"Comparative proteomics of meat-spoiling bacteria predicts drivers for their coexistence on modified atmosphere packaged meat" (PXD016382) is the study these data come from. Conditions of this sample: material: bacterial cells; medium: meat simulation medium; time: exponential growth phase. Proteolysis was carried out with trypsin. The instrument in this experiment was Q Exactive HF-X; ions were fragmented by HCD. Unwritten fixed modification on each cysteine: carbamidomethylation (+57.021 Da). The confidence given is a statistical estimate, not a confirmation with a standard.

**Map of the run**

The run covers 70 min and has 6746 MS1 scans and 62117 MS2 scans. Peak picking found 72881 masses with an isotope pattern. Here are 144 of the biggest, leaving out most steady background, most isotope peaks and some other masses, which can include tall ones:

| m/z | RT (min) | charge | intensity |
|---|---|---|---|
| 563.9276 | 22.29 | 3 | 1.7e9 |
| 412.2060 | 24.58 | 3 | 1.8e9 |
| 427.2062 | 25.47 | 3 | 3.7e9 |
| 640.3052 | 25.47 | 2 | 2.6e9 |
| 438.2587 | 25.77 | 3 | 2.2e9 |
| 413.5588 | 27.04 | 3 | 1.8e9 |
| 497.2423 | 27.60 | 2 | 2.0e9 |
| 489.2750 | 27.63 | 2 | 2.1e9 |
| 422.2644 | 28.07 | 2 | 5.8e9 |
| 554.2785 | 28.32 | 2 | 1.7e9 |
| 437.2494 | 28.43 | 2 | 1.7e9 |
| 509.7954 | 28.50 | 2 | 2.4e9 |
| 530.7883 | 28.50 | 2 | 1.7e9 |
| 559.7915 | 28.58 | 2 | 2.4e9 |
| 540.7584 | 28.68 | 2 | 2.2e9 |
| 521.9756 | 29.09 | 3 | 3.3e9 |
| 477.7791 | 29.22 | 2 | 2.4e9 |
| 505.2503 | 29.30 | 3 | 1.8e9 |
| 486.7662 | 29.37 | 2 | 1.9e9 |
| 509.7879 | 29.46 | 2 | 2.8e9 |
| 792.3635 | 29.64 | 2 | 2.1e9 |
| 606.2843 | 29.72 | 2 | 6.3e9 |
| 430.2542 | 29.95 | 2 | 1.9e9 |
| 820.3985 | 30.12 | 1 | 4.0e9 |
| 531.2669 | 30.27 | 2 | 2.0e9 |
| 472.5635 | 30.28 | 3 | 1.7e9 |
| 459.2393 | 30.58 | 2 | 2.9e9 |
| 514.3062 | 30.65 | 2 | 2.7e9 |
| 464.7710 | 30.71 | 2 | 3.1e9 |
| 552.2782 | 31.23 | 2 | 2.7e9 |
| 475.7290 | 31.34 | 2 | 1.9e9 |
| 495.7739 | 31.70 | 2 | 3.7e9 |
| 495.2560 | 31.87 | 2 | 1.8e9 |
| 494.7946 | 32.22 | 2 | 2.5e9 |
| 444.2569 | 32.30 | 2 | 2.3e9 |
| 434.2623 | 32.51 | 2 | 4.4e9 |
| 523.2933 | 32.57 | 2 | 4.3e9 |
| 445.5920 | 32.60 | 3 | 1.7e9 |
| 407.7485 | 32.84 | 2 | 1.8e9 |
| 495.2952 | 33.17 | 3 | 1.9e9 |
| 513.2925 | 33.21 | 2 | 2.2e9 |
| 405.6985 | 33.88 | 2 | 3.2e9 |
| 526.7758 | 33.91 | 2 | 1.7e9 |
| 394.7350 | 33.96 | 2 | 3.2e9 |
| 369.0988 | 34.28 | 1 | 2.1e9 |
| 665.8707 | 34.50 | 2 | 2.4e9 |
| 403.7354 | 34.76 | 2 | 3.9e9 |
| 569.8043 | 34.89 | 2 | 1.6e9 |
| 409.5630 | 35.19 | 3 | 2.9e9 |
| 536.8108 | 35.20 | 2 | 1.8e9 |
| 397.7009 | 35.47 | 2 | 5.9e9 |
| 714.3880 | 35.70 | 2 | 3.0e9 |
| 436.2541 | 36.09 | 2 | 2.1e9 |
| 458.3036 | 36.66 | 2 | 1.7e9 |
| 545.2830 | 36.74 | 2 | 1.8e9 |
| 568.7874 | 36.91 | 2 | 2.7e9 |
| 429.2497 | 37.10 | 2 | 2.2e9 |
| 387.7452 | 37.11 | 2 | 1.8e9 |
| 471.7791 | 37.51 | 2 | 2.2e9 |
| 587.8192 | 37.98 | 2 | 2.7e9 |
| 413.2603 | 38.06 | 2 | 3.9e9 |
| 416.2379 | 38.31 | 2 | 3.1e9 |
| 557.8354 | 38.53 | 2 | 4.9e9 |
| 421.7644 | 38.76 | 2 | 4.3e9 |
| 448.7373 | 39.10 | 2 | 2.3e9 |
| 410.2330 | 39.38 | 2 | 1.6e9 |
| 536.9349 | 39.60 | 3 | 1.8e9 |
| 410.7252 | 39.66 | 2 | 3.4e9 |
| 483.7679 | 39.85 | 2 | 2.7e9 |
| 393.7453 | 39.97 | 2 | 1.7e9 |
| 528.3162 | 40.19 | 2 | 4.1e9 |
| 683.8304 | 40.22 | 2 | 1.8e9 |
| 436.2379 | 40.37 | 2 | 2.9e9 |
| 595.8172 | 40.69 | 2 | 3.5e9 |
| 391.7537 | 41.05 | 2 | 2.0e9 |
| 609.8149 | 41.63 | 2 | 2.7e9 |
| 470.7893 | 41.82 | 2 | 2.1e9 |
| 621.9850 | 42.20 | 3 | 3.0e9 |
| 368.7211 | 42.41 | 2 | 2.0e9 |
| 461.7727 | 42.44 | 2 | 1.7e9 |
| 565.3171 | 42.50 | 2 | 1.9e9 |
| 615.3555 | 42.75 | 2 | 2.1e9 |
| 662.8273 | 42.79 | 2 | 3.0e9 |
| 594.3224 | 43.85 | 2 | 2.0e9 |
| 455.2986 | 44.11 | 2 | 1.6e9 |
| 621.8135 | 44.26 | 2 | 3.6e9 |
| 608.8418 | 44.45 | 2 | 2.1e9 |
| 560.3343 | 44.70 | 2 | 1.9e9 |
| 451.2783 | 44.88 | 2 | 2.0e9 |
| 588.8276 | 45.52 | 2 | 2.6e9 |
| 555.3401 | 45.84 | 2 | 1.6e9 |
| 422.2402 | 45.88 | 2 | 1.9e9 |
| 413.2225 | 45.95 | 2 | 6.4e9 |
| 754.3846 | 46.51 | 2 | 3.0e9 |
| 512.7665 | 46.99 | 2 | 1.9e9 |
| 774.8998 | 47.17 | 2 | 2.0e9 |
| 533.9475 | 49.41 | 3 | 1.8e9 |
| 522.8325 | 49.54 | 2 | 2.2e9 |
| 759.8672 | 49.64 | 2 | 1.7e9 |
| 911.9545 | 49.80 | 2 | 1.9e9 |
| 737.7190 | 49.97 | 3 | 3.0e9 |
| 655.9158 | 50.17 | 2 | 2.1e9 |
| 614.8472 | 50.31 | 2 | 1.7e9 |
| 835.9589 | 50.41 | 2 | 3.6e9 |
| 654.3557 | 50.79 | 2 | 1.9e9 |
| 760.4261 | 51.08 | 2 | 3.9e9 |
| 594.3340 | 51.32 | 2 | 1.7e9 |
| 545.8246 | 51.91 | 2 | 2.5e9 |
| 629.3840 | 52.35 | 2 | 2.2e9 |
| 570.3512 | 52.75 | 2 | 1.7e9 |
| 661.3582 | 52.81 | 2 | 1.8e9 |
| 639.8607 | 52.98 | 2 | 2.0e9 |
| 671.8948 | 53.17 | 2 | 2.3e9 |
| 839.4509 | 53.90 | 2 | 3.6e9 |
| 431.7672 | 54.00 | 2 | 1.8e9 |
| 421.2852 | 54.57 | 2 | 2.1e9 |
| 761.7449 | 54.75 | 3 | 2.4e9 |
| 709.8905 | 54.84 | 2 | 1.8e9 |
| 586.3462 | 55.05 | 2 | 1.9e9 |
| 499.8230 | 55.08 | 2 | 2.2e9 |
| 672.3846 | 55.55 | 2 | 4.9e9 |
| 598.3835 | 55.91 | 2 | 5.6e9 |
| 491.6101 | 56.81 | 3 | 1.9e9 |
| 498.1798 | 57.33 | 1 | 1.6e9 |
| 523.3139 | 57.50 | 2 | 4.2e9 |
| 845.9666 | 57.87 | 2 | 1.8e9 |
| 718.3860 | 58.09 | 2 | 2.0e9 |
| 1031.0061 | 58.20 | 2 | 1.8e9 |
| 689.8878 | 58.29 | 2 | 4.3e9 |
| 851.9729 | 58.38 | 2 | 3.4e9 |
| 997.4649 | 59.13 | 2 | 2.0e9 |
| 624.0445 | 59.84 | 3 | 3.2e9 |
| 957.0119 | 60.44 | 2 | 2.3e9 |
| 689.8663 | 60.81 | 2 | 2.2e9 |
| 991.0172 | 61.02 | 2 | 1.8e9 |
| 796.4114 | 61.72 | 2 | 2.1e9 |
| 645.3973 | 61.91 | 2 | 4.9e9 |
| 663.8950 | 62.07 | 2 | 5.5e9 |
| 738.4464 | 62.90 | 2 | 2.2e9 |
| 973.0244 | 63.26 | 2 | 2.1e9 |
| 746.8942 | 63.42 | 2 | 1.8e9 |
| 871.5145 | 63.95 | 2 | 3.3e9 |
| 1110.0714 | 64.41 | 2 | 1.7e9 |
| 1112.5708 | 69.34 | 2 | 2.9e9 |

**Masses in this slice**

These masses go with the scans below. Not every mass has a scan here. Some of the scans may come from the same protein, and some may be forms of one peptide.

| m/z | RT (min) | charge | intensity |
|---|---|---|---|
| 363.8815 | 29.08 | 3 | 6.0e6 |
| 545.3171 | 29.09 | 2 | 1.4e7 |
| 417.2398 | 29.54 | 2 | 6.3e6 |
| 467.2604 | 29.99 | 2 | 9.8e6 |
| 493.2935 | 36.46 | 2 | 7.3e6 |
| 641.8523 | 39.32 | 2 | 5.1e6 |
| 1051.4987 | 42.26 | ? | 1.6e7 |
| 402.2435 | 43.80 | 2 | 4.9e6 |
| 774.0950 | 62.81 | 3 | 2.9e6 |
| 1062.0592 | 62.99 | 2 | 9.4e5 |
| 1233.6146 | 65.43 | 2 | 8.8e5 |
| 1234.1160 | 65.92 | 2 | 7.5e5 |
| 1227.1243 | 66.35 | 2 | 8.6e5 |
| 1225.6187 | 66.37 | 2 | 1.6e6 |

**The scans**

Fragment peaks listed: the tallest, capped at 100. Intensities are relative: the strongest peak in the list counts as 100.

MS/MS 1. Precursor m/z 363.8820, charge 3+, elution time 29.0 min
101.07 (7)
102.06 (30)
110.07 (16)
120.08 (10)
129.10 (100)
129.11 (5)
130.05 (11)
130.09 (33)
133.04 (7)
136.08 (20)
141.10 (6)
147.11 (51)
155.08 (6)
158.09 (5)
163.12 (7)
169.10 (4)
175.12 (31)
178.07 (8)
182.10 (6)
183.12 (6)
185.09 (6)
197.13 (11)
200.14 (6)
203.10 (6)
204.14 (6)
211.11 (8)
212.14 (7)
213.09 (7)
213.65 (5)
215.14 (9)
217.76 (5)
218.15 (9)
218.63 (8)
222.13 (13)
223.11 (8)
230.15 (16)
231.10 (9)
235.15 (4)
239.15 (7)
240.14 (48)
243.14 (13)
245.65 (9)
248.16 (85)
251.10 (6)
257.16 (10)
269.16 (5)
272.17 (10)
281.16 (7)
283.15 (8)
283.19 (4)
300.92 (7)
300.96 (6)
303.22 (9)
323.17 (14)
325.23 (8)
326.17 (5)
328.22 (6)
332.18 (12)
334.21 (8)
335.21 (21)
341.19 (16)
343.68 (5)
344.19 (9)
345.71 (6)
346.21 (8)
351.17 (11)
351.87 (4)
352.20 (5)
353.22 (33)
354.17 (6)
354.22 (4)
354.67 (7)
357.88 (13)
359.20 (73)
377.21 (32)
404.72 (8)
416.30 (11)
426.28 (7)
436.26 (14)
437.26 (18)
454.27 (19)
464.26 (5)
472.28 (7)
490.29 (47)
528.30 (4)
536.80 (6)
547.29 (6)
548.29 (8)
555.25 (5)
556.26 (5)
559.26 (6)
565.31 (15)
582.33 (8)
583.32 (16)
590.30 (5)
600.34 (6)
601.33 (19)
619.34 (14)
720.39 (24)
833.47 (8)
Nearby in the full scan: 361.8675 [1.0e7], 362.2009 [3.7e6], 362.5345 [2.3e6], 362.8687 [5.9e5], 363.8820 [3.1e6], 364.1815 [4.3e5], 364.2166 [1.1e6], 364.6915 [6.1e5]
Ranking:
- QKITELETK (firm, 99%)
Peak assignments: 147.11 -> y1 +K | 248.16 -> y2 +T | 377.21 -> y3 +E | 490.29 -> y4 +L | 245.65 -> y4^2+ | 619.34 -> y5 +E | 720.39 -> y6 +T | 833.47 -> y7 +I | 257.16 -> b2 +QK | 600.34 -> b5 +ITE | 129.10 -> y1-H2O | 130.09 -> y1-NH3 | 230.15 -> y2-H2O | 359.20 -> y3-H2O | 472.28 -> y4-H2O | 601.33 -> y5-H2O | 239.15 -> b2-H2O | 240.14 -> b2-NH3 | 120.08 -> b2-H2O^2+ | 353.22 -> b3-NH3 | 454.27 -> b4-NH3 | 582.33 -> b5-H2O | 583.32 -> b5-NH3 | 101.07 -> a1 | 357.88 -> p-H2O^3+ | 197.13 -> int(IT-H2O) | 203.10 -> int(TE-CO) | 213.09 -> int(TE-H2O) | 215.14 -> int(IT) | 231.10 -> int(TE) | 243.14 -> int(EL) | 326.17 -> int(ITE-H2O) | 344.19 -> int(ITE) | 102.06 -> imm. E

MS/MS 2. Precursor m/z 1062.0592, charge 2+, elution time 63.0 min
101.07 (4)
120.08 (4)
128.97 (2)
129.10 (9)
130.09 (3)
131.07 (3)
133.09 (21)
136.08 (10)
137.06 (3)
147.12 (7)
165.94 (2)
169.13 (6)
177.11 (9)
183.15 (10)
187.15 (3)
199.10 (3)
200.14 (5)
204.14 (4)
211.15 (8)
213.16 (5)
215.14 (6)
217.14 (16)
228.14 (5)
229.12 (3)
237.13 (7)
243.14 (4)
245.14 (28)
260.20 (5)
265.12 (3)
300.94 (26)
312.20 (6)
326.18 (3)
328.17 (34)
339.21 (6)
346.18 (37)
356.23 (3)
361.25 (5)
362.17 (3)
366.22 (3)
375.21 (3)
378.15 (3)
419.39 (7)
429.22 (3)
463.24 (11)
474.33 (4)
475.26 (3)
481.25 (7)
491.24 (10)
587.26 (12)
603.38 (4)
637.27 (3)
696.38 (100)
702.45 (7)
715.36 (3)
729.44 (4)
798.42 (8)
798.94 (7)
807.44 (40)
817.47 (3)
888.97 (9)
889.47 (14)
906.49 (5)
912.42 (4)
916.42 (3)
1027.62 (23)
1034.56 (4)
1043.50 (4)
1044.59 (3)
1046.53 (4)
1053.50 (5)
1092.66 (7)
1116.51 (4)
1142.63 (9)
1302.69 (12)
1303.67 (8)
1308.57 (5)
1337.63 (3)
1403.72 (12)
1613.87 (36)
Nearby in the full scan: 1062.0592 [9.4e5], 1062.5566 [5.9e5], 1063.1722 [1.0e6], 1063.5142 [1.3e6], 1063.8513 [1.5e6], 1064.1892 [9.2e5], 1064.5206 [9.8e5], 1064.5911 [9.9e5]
Ranking:
- LMTYPLTCDPLDVELTLK isolated at M+1 (firm, 99%)
Peak assignments: 147.12 -> y1 +K | 260.20 -> y2 +L | 361.25 -> y3 +T | 474.33 -> y4 +L | 603.38 -> y5 +E | 702.45 -> y6 +V | 817.47 -> y7 +D | 1027.62 -> y9 +PL | 1142.63 -> y10 +D | 1302.69 -> y11 +C | 1403.72 -> y12 +T | 1613.87 -> y14 +PL | 807.44 -> y14^2+ | 888.97 -> y15^2+ +Y | 245.14 -> b2 +LM | 346.18 -> b3 +T | 129.10 -> y1-H2O | 130.09 -> y1-NH3 | 798.42 -> y14-H2O^2+ | 798.94 -> y14-NH3^2+ | 328.17 -> b3-H2O | 491.24 -> b4-H2O | 217.14 -> a2 | 183.15 -> int(PL-CO) | 187.15 -> int(LT-CO) | 211.15 -> int(PL) | 215.14 -> int(LT) | 229.12 -> int(LD) | 237.13 -> int(TY-CO) | 243.14 -> int(EL) | 265.12 -> int(TY) | 312.20 -> int(PLT) | 326.18 -> int(DPL) | 362.17 -> int(TYP) | 475.26 -> int(TYPL) | 587.26 -> int(PLTCD) | 136.08 -> imm. Y | 889.47 -> y15^2+ isotope

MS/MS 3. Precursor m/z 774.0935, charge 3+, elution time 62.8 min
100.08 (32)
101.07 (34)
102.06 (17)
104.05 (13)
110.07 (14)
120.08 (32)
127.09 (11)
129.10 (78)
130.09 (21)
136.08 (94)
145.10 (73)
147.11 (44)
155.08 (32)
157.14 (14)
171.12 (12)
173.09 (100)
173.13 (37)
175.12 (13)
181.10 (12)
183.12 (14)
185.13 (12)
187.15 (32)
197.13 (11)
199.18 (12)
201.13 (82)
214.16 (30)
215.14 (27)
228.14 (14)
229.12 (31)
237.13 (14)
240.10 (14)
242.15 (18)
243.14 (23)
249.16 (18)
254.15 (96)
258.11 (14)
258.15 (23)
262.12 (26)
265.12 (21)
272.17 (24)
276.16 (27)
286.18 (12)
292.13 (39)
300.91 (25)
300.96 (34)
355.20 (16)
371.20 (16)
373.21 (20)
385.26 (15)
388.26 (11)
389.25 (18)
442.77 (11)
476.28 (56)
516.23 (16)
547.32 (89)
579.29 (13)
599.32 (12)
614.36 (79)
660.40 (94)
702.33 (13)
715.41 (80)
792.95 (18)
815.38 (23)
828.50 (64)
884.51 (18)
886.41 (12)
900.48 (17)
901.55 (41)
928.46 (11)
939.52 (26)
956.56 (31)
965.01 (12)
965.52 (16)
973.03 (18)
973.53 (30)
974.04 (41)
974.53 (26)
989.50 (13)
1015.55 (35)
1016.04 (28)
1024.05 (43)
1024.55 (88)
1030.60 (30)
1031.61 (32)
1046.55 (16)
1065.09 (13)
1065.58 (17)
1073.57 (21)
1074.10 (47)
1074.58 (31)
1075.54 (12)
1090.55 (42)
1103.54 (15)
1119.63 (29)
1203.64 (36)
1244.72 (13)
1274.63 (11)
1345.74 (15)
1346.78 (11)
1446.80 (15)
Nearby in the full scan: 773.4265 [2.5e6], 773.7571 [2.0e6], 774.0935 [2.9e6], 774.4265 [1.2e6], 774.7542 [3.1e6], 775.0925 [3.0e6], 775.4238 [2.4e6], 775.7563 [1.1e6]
Ranking:
- ATVTFNTHTTTLEQLIASIEK isolated at M+2 (good, 95%)
- ATVTFN(+0.98)THTTTLEQLIASIEK isolated at M+1 (speculative, 5%)
Peak assignments for the first candidate: 147.11 -> y1 +K | 276.16 -> y2 +E | 389.25 -> y3 +I | 476.28 -> y4 +S | 547.32 -> y5 +A | 660.40 -> y6 +I | 901.55 -> y8 +QL | 1030.60 -> y9 +E | 1244.72 -> y11 +TL | 1446.80 -> y13 +TT | 973.53 -> y17^2+ | 1024.05 -> y18^2+ +T | 173.09 -> b2 +AT | 272.17 -> b3 +V | 373.21 -> b4 +T | 965.52 -> b18^2+ | 129.10 -> y1-H2O | 130.09 -> y1-NH3 | 258.15 -> y2-H2O | 884.51 -> y8-NH3 | 442.77 -> y8-NH3^2+ | 614.36 -> y11-NH3^2+ | 715.41 -> y13-NH3^2+ | 965.01 -> y17-NH3^2+ | 1015.55 -> y18-NH3^2+ | 1065.09 -> y19-NH3^2+ | 155.08 -> b2-H2O | 254.15 -> b3-H2O | 355.20 -> b4-H2O | 579.29 -> b11-H2O^2+ | 145.10 -> a2 | 371.20 -> int(LEQ) | 101.07 -> imm. Q | 102.06 -> imm. E | 110.07 -> imm. H | 120.08 -> imm. F | 974.04 -> y17^2+ isotope | 1024.55 -> y18^2+ isotope | 1031.61 -> y9 isotope

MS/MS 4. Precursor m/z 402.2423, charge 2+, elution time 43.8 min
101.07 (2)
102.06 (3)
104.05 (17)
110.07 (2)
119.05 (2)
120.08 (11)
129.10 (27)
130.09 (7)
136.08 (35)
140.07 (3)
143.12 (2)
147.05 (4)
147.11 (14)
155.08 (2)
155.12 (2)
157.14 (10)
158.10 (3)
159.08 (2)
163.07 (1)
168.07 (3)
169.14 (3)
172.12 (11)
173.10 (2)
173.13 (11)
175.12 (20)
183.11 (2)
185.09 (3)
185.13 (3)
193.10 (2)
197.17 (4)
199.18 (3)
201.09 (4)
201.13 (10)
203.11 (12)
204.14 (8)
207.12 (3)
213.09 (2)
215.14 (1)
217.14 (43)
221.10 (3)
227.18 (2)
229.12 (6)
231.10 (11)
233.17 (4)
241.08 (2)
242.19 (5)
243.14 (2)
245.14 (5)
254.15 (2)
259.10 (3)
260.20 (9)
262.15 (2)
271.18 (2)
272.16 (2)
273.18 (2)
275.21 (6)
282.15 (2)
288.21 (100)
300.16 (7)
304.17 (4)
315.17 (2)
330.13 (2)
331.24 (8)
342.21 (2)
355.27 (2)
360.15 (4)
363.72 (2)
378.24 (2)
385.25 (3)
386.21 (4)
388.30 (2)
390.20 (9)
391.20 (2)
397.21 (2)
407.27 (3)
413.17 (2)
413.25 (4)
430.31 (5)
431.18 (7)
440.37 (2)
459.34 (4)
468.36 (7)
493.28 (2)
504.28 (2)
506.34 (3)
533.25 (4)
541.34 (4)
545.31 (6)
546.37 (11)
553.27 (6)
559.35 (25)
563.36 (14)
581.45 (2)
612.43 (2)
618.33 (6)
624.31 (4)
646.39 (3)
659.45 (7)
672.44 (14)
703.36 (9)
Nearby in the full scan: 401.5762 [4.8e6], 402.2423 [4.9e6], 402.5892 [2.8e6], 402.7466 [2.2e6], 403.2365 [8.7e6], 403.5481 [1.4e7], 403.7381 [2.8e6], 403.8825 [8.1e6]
Ranking:
- MIEVALK (firm, 99%)
Peak assignments: 147.11 -> y1 +K | 260.20 -> y2 +L | 331.24 -> y3 +A | 430.31 -> y4 +V | 559.35 -> y5 +E | 672.44 -> y6 +I | 245.14 -> b2 +MI | 129.10 -> y1-H2O | 130.09 -> y1-NH3 | 242.19 -> y2-H2O | 541.34 -> y5-H2O | 217.14 -> a2 | 282.15 -> int(EVA-H2O) | 300.16 -> int(EVA) | 413.25 -> int(IEVA) | 102.06 -> imm. E | 104.05 -> imm. M
Another precursor seems to contribute: TEEAILSALKK, 3+, precursor 401.58. Ions: 231.10 -> b2 | 275.21 -> y2 | 360.15 -> b3 | 388.30 -> y3 | 431.18 -> b4 | 459.34 -> y4 | 546.37 -> y5 | 659.45 -> y6

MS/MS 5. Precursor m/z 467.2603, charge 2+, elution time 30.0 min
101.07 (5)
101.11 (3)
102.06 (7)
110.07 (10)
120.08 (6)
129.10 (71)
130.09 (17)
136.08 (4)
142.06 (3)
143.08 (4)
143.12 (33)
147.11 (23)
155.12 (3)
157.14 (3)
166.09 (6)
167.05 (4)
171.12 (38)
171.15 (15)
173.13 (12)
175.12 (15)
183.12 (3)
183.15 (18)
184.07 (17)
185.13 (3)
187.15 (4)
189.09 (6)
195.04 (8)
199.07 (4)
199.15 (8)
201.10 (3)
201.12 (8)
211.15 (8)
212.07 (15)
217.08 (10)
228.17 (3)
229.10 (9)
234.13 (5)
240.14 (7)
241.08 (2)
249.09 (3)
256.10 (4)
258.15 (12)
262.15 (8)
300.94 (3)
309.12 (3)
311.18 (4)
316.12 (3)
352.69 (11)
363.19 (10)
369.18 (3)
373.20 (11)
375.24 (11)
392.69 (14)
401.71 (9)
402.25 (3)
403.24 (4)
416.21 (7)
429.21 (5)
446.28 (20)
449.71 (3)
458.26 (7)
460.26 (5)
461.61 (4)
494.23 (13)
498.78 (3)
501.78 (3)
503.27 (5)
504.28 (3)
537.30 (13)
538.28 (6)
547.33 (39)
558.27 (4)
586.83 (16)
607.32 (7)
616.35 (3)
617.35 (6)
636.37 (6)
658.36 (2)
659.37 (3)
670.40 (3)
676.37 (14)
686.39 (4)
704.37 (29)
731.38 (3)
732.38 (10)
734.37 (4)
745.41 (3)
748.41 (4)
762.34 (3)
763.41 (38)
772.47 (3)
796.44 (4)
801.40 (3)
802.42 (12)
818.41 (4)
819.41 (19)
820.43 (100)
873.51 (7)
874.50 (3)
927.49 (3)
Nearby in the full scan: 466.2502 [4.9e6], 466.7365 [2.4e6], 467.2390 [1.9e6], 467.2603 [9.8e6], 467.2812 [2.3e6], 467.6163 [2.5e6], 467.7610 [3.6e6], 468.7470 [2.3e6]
Ranking:
- IGSETALSR (firm, 99%)
Peak assignments: 175.12 -> y1 +R | 262.15 -> y2 +S | 375.24 -> y3 +L | 446.28 -> y4 +A | 547.33 -> y5 +T | 676.37 -> y6 +E | 763.41 -> y7 +S | 820.43 -> y8 +G | 171.12 -> b2 +IG | 258.15 -> b3 +S | 658.36 -> y6-H2O | 373.20 -> y7-H2O^2+ | 802.42 -> y8-H2O | 401.71 -> y8-H2O^2+ | 240.14 -> b3-H2O | 369.18 -> b4-H2O | 143.12 -> a2 | 458.26 -> p-H2O^2+ | 102.06 -> imm. E

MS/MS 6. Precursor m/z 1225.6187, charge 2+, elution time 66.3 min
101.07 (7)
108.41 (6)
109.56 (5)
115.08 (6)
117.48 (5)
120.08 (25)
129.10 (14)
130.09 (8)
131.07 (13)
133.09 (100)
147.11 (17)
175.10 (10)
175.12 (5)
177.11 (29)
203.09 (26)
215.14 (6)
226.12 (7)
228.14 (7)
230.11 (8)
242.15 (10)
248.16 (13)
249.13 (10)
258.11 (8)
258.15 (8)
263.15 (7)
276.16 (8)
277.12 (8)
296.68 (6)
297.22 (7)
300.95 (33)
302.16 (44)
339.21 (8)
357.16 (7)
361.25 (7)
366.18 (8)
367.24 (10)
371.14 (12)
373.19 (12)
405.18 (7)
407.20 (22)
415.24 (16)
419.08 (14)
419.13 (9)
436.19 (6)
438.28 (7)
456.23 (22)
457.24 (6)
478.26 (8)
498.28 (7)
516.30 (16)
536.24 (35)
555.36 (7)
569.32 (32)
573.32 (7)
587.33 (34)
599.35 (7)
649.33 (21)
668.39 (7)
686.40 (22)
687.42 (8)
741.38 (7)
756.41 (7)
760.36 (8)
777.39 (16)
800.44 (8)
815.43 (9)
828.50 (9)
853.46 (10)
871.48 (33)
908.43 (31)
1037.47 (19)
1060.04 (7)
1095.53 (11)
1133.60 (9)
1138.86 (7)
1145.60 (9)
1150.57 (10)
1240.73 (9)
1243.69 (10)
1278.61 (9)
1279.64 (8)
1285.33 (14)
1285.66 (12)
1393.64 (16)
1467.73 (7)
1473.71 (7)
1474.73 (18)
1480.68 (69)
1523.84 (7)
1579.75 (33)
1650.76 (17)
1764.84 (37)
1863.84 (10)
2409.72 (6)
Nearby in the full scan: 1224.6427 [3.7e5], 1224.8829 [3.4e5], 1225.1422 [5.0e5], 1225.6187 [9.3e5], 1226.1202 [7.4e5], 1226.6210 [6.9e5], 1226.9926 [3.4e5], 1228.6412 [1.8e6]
Ranking:
- MAVLTAVNAVSDQLEMQIEMEK (firm, 99%)
Peak assignments: 147.11 -> y1 +K | 276.16 -> y2 +E | 407.20 -> y3 +M | 536.24 -> y4 +E | 649.33 -> y5 +I | 777.39 -> y6 +Q | 908.43 -> y7 +M | 1037.47 -> y8 +E | 1150.57 -> y9 +L | 1278.61 -> y10 +Q | 1393.64 -> y11 +D | 1480.68 -> y12 +S | 1579.75 -> y13 +V | 1650.76 -> y14 +A | 1764.84 -> y15 +N | 203.09 -> b2 +MA | 302.16 -> b3 +V | 415.24 -> b4 +L | 516.30 -> b5 +T | 587.33 -> b6 +A | 686.40 -> b7 +V | 800.44 -> b8 +N | 871.48 -> b9 +A | 129.10 -> y1-H2O | 130.09 -> y1-NH3 | 258.15 -> y2-H2O | 760.36 -> y6-NH3 | 498.28 -> b5-H2O | 569.32 -> b6-H2O | 668.39 -> b7-H2O | 853.46 -> b9-H2O | 215.14 -> int(LT) | 242.15 -> int(QL) | 373.19 -> int(MQI) | 101.07 -> imm. Q

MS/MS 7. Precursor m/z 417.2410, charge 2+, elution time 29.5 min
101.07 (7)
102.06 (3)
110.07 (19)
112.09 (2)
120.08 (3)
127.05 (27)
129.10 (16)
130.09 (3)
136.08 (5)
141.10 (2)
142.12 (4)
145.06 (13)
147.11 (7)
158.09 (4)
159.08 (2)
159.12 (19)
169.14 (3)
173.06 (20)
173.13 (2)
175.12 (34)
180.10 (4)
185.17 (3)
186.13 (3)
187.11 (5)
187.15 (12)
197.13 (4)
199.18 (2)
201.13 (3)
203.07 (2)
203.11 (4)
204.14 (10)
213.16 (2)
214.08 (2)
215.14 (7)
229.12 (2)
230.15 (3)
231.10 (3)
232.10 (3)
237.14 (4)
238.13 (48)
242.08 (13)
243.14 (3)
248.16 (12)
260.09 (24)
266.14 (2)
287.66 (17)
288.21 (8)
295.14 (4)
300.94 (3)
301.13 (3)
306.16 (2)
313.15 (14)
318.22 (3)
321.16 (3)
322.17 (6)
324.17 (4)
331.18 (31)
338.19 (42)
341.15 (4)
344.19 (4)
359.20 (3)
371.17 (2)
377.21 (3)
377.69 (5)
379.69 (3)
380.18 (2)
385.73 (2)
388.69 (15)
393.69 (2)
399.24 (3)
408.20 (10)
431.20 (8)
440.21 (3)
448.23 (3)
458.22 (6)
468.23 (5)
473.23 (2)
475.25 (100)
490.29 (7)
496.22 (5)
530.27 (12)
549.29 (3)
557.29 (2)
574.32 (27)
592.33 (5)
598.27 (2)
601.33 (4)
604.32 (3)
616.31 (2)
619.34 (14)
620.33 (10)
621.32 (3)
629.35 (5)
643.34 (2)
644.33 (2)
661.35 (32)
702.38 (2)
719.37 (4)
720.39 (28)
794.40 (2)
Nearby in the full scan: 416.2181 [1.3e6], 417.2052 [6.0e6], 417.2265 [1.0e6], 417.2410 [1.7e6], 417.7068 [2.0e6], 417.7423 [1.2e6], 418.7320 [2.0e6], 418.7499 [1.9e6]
Against scan 1, this peptide measures about 256.16 Da lighter. Shared peaks include scan 1's y1, y2, y3, y4, y5 and y6. Shifted by that mass: scan 1's b5 to 344.19 (b3 here).
Ranking:
- ITELETK (good, 90%)
Peak assignments: 147.11 -> y1 +K | 248.16 -> y2 +T | 377.21 -> y3 +E | 490.29 -> y4 +L | 619.34 -> y5 +E | 720.39 -> y6 +T | 215.14 -> b2 +IT | 344.19 -> b3 +E | 129.10 -> y1-H2O | 130.09 -> y1-NH3 | 230.15 -> y2-H2O | 359.20 -> y3-H2O | 237.14 -> y4-NH3^2+ | 601.33 -> y5-H2O | 702.38 -> y6-H2O | 197.13 -> b2-H2O | 187.15 -> a2 | 102.06 -> imm. E

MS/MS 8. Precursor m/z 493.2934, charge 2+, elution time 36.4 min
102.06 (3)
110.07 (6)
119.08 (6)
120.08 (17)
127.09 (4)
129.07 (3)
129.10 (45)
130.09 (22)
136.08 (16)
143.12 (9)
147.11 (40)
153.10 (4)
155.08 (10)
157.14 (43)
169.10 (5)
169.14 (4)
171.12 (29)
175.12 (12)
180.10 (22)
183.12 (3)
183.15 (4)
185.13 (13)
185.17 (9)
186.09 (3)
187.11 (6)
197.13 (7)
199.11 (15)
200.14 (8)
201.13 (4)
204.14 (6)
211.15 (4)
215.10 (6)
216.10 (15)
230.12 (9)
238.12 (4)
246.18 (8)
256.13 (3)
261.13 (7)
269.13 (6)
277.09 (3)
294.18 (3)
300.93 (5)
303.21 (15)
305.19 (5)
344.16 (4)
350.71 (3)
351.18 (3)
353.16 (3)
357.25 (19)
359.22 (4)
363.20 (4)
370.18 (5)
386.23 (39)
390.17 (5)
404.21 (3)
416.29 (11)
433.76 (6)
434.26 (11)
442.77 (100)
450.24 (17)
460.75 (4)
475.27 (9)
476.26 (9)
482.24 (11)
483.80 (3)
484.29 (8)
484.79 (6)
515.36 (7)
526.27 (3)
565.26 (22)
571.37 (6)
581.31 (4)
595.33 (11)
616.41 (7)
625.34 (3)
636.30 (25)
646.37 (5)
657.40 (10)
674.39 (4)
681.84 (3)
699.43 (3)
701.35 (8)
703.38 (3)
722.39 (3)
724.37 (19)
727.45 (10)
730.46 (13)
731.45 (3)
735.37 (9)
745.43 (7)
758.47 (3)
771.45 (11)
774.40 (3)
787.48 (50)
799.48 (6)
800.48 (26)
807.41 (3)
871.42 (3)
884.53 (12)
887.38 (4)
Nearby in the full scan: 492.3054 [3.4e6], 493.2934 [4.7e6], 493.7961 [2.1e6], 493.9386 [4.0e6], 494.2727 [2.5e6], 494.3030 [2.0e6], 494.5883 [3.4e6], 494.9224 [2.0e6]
Ranking:
- TPGNTVLGVK (firm, 99%)
Peak assignments: 147.11 -> y1 +K | 246.18 -> y2 +V | 303.21 -> y3 +G | 416.29 -> y4 +L | 515.36 -> y5 +V | 616.41 -> y6 +T | 730.46 -> y7 +N | 787.48 -> y8 +G | 884.53 -> y9 +P | 442.77 -> y9^2+ | 199.11 -> b2 +TP | 256.13 -> b3 +G | 370.18 -> b4 +N | 129.10 -> y1-H2O | 130.09 -> y1-NH3 | 433.76 -> y9-H2O^2+ | 434.26 -> y9-NH3^2+ | 238.12 -> b3-H2O | 722.39 -> b8-H2O | 171.12 -> a2 | 484.29 -> p-H2O^2+ | 484.79 -> p-NH3^2+ | 269.13 -> int(PGN)

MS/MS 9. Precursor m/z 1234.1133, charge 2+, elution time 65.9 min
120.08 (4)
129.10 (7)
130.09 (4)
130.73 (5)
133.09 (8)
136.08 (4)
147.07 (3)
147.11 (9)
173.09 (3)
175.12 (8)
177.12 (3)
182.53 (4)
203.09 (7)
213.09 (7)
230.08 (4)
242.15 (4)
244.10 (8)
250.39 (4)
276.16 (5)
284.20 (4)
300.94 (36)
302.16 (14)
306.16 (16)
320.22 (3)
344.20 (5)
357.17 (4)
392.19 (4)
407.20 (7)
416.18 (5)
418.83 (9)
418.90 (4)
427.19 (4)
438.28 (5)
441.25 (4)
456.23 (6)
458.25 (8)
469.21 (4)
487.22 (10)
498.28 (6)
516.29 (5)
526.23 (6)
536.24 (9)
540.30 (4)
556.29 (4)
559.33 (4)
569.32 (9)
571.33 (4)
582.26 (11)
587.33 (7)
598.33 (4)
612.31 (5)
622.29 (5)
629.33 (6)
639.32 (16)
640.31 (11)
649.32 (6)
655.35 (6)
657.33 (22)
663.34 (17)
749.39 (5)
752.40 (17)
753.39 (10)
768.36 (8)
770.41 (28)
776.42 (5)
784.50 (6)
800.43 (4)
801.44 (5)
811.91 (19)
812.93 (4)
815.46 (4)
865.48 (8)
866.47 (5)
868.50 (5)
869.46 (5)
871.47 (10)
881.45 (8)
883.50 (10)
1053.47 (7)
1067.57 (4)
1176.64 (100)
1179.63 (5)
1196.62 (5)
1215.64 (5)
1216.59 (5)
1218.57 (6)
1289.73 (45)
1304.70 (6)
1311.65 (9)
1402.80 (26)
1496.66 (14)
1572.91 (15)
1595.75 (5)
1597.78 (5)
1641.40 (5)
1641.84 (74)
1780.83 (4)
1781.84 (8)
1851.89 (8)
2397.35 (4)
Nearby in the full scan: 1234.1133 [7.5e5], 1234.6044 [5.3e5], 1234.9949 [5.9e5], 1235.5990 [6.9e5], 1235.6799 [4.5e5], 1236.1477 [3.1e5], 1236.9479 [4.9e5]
Ranking:
- MAVLTAVNAVSDQLEM(+15.99)QIEMEK isolated at M+1 (good, 90%)
Peak assignments: 147.11 -> y1 +K | 276.16 -> y2 +E | 407.20 -> y3 +M | 536.24 -> y4 +E | 649.32 -> y5 +I | 1053.47 -> y8 +EM(+15.99)Q | 1496.66 -> y12 | 1595.75 -> y13 +V | 1780.83 -> y15 +NA | 203.09 -> b2 +MA | 302.16 -> b3 +V | 516.29 -> b5 +LT | 587.33 -> b6 +A | 800.43 -> b8 +VN | 871.47 -> b9 +A | 129.10 -> y1-H2O | 130.09 -> y1-NH3 | 498.28 -> b5-H2O | 569.32 -> b6-H2O | 559.33 -> a6 | 801.44 -> b8 isotope | 1781.84 -> y15 isotope

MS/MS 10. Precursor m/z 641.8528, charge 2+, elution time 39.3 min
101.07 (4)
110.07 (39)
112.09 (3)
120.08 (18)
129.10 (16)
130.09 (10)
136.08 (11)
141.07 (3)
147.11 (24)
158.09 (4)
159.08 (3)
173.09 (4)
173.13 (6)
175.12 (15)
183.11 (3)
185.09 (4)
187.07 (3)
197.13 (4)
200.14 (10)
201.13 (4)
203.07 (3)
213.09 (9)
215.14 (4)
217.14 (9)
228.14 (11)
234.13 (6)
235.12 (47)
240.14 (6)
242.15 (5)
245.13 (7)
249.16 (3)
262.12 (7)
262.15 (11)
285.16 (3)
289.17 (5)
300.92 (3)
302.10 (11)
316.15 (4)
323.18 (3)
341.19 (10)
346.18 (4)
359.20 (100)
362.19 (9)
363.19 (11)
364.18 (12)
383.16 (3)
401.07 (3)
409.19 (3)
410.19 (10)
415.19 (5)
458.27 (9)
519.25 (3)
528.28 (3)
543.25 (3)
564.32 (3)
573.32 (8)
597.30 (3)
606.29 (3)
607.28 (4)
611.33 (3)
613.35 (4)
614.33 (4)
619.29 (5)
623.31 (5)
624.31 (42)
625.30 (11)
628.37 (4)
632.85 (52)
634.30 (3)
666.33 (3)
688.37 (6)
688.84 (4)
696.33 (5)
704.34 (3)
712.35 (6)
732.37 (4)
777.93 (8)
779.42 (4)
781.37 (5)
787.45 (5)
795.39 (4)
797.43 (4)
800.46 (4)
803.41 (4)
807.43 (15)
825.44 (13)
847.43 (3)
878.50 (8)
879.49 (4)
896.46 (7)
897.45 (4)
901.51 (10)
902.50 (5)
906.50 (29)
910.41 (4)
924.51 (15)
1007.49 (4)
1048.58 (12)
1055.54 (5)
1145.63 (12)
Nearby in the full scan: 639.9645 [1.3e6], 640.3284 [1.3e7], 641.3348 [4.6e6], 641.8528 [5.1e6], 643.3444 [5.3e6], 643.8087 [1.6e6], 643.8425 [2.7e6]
Ranking:
- HPFTTAGIVPDK (firm, 99%)
Peak assignments: 147.11 -> y1 +K | 359.20 -> y3 +PD | 458.27 -> y4 +V | 628.37 -> y6 +GI | 800.46 -> y8 +TA | 901.51 -> y9 +T | 1048.58 -> y10 +F | 1145.63 -> y11 +P | 573.32 -> y11^2+ | 235.12 -> b2 +HP | 712.35 -> b7 | 825.44 -> b8 +I | 924.51 -> b9 +V | 129.10 -> y1-H2O | 130.09 -> y1-NH3 | 341.19 -> y3-H2O | 564.32 -> y11-H2O^2+ | 364.18 -> b3-H2O | 807.43 -> b8-H2O | 906.50 -> b9-H2O | 632.85 -> p-H2O^2+ | 173.09 -> int(TA) | 185.09 -> int(PD-CO) | 197.13 -> int(VP) | 213.09 -> int(PD) | 217.14 -> int(PF-CO) | 242.15 -> int(AGI) | 245.13 -> int(PF) | 346.18 -> int(PFT) | 110.07 -> imm. H | 120.08 -> imm. F

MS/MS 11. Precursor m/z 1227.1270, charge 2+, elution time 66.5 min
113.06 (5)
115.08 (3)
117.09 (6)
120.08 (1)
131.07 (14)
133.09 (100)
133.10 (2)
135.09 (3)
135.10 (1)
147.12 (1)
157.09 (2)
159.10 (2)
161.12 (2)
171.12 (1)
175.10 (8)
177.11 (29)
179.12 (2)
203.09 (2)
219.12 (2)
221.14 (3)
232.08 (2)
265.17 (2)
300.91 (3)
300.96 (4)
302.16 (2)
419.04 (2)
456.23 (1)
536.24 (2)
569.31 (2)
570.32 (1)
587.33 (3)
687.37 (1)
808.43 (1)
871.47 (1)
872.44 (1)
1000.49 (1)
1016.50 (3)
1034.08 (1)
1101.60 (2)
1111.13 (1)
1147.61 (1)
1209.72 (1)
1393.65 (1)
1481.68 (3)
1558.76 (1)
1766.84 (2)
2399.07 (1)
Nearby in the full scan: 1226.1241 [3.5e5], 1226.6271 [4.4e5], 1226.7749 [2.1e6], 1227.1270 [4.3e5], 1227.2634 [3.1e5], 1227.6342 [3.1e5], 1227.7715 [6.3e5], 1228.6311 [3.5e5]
Ranking:
- MAVLTAVNAVSDQLEMQIEMEK isolated at M+3 (good, 90%)
Peak assignments: 147.12 -> y1 +K | 536.24 -> y4 +EME | 1393.65 -> y11 | 203.09 -> b2 +MA | 302.16 -> b3 +V | 587.33 -> b6 +LTA | 871.47 -> b9 +VNA | 569.31 -> b6-H2O

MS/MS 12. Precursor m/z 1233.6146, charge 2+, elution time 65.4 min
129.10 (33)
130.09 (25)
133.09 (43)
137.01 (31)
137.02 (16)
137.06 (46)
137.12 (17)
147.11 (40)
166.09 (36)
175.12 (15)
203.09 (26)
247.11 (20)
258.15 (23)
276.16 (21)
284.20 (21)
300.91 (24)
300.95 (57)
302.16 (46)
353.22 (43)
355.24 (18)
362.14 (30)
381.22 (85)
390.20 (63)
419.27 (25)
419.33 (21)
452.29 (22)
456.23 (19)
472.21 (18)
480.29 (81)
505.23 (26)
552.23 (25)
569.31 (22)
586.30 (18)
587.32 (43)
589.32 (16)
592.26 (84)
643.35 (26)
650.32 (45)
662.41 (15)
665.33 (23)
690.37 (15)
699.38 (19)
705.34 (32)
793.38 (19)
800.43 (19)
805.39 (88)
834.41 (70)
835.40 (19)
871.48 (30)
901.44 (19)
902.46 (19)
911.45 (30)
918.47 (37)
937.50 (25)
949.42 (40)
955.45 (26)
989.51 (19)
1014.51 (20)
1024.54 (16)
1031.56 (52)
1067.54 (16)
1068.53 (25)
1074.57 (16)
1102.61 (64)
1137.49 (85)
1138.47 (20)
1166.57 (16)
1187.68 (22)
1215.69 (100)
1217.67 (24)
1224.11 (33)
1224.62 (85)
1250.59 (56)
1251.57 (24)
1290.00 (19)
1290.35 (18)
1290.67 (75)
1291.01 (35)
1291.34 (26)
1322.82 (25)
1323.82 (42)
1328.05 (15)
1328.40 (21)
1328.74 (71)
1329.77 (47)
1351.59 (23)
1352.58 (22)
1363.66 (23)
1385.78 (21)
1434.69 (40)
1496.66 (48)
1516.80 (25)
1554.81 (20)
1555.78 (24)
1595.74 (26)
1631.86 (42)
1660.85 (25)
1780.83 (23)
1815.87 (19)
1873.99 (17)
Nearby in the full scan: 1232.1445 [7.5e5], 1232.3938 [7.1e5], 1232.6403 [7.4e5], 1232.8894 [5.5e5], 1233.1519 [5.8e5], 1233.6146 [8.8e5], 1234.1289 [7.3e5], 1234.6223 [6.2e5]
Relative to scan 6, the neutral mass is about 15.99 Da heavier. The peaks in common include that scan's b2, b3, b6, b8, b9, y1 and y2. Moved by the same mass: that scan's y4 to 552.23, y5 to 665.33, y6 to 793.38, y9 to 1166.57, y12 to 1496.66.
Ranking:
- MAVLTAVNAVSDQLEMQIEM(+15.99)EK (firm, 98%)
Peak assignments: 147.11 -> y1 +K | 276.16 -> y2 +E | 552.23 -> y4 +EM(+15.99) | 665.33 -> y5 +I | 793.38 -> y6 +Q | 1166.57 -> y9 +LEM | 1496.66 -> y12 +SDQ | 1595.74 -> y13 +V | 1780.83 -> y15 +NA | 203.09 -> b2 +MA | 302.16 -> b3 +V | 587.32 -> b6 +LTA | 800.43 -> b8 +VN | 871.48 -> b9 +A | 129.10 -> y1-H2O | 130.09 -> y1-NH3 | 258.15 -> y2-H2O | 569.31 -> b6-H2O | 1224.62 -> p-H2O^2+
Another precursor seems to contribute: YRELQDIIAILGMDELSDNEK, 2+, precursor 1233.13. Ions: 390.20 -> y3 | 505.23 -> y4 | 592.26 -> y5 | 690.37 -> b5 | 705.34 -> y6 | 805.39 -> b6 | 949.42 -> y8 | 1031.56 -> b8 | 1137.49 -> y10 | 1215.69 -> b10 | 1363.66 -> y12 | 1434.69 -> y13 | 1631.86 -> b14 | 1660.85 -> y15 | 1873.99 -> b16

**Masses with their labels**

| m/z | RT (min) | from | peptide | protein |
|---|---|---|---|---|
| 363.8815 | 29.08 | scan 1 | QKITELETK | zapA |
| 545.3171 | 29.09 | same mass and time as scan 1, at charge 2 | QKITELETK | zapA |
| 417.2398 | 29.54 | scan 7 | ITELETK | zapA |
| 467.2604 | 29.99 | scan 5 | IGSETALSR | P-type Cu(+) transporter (A0A7Z8G5A6) |
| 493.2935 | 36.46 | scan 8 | TPGNTVLGVK | Beta-glucosidase (A0A4R9CJ32) |
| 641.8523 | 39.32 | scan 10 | HPFTTAGIVPDK | Beta-glucosidase (A0A4R9CJ32) |
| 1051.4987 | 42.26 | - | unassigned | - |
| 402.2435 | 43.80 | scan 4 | MIEVALK | Beta-glucosidase (A0A4R9CJ32) |
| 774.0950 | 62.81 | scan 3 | ATVTFNTHTTTLEQLIASIEK isolated at M+2 | P-type Cu(+) transporter (A0A7Z8G5A6) |
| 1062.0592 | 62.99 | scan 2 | LMTYPLTCDPLDVELTLK isolated at M+1 | Beta-glucosidase (A0A4R9CJ32) |
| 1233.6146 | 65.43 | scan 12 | MAVLTAVNAVSDQLEMQIEM(+15.99)EK | zapA |
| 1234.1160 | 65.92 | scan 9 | MAVLTAVNAVSDQLEM(+15.99)QIEMEK isolated at M+1 | zapA |
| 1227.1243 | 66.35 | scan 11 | MAVLTAVNAVSDQLEMQIEMEK isolated at M+3 | zapA |
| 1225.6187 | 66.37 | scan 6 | MAVLTAVNAVSDQLEMQIEMEK | zapA |

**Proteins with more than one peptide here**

- Scans 1, 6, 7, 9, 11 and 12: 3 peptides of Cell division protein ZapA (zapA, A0A2R8A1X7). These scans cover residues 54-75 and 78-86 of its 93 residues.
- Scans 2, 4, 8 and 10: 4 peptides of Beta-glucosidase (CKN69_04220, A0A4R9CJ32). These scans cover residues 199-210, 254-271, 291-297 and 340-349 of its 488 residues.
- Scans 3 and 5: 2 peptides of P-type Cu(+) transporter (CKN69_03950, A0A7Z8G5A6). These scans cover residues 48-68 and 314-322 of its 736 residues.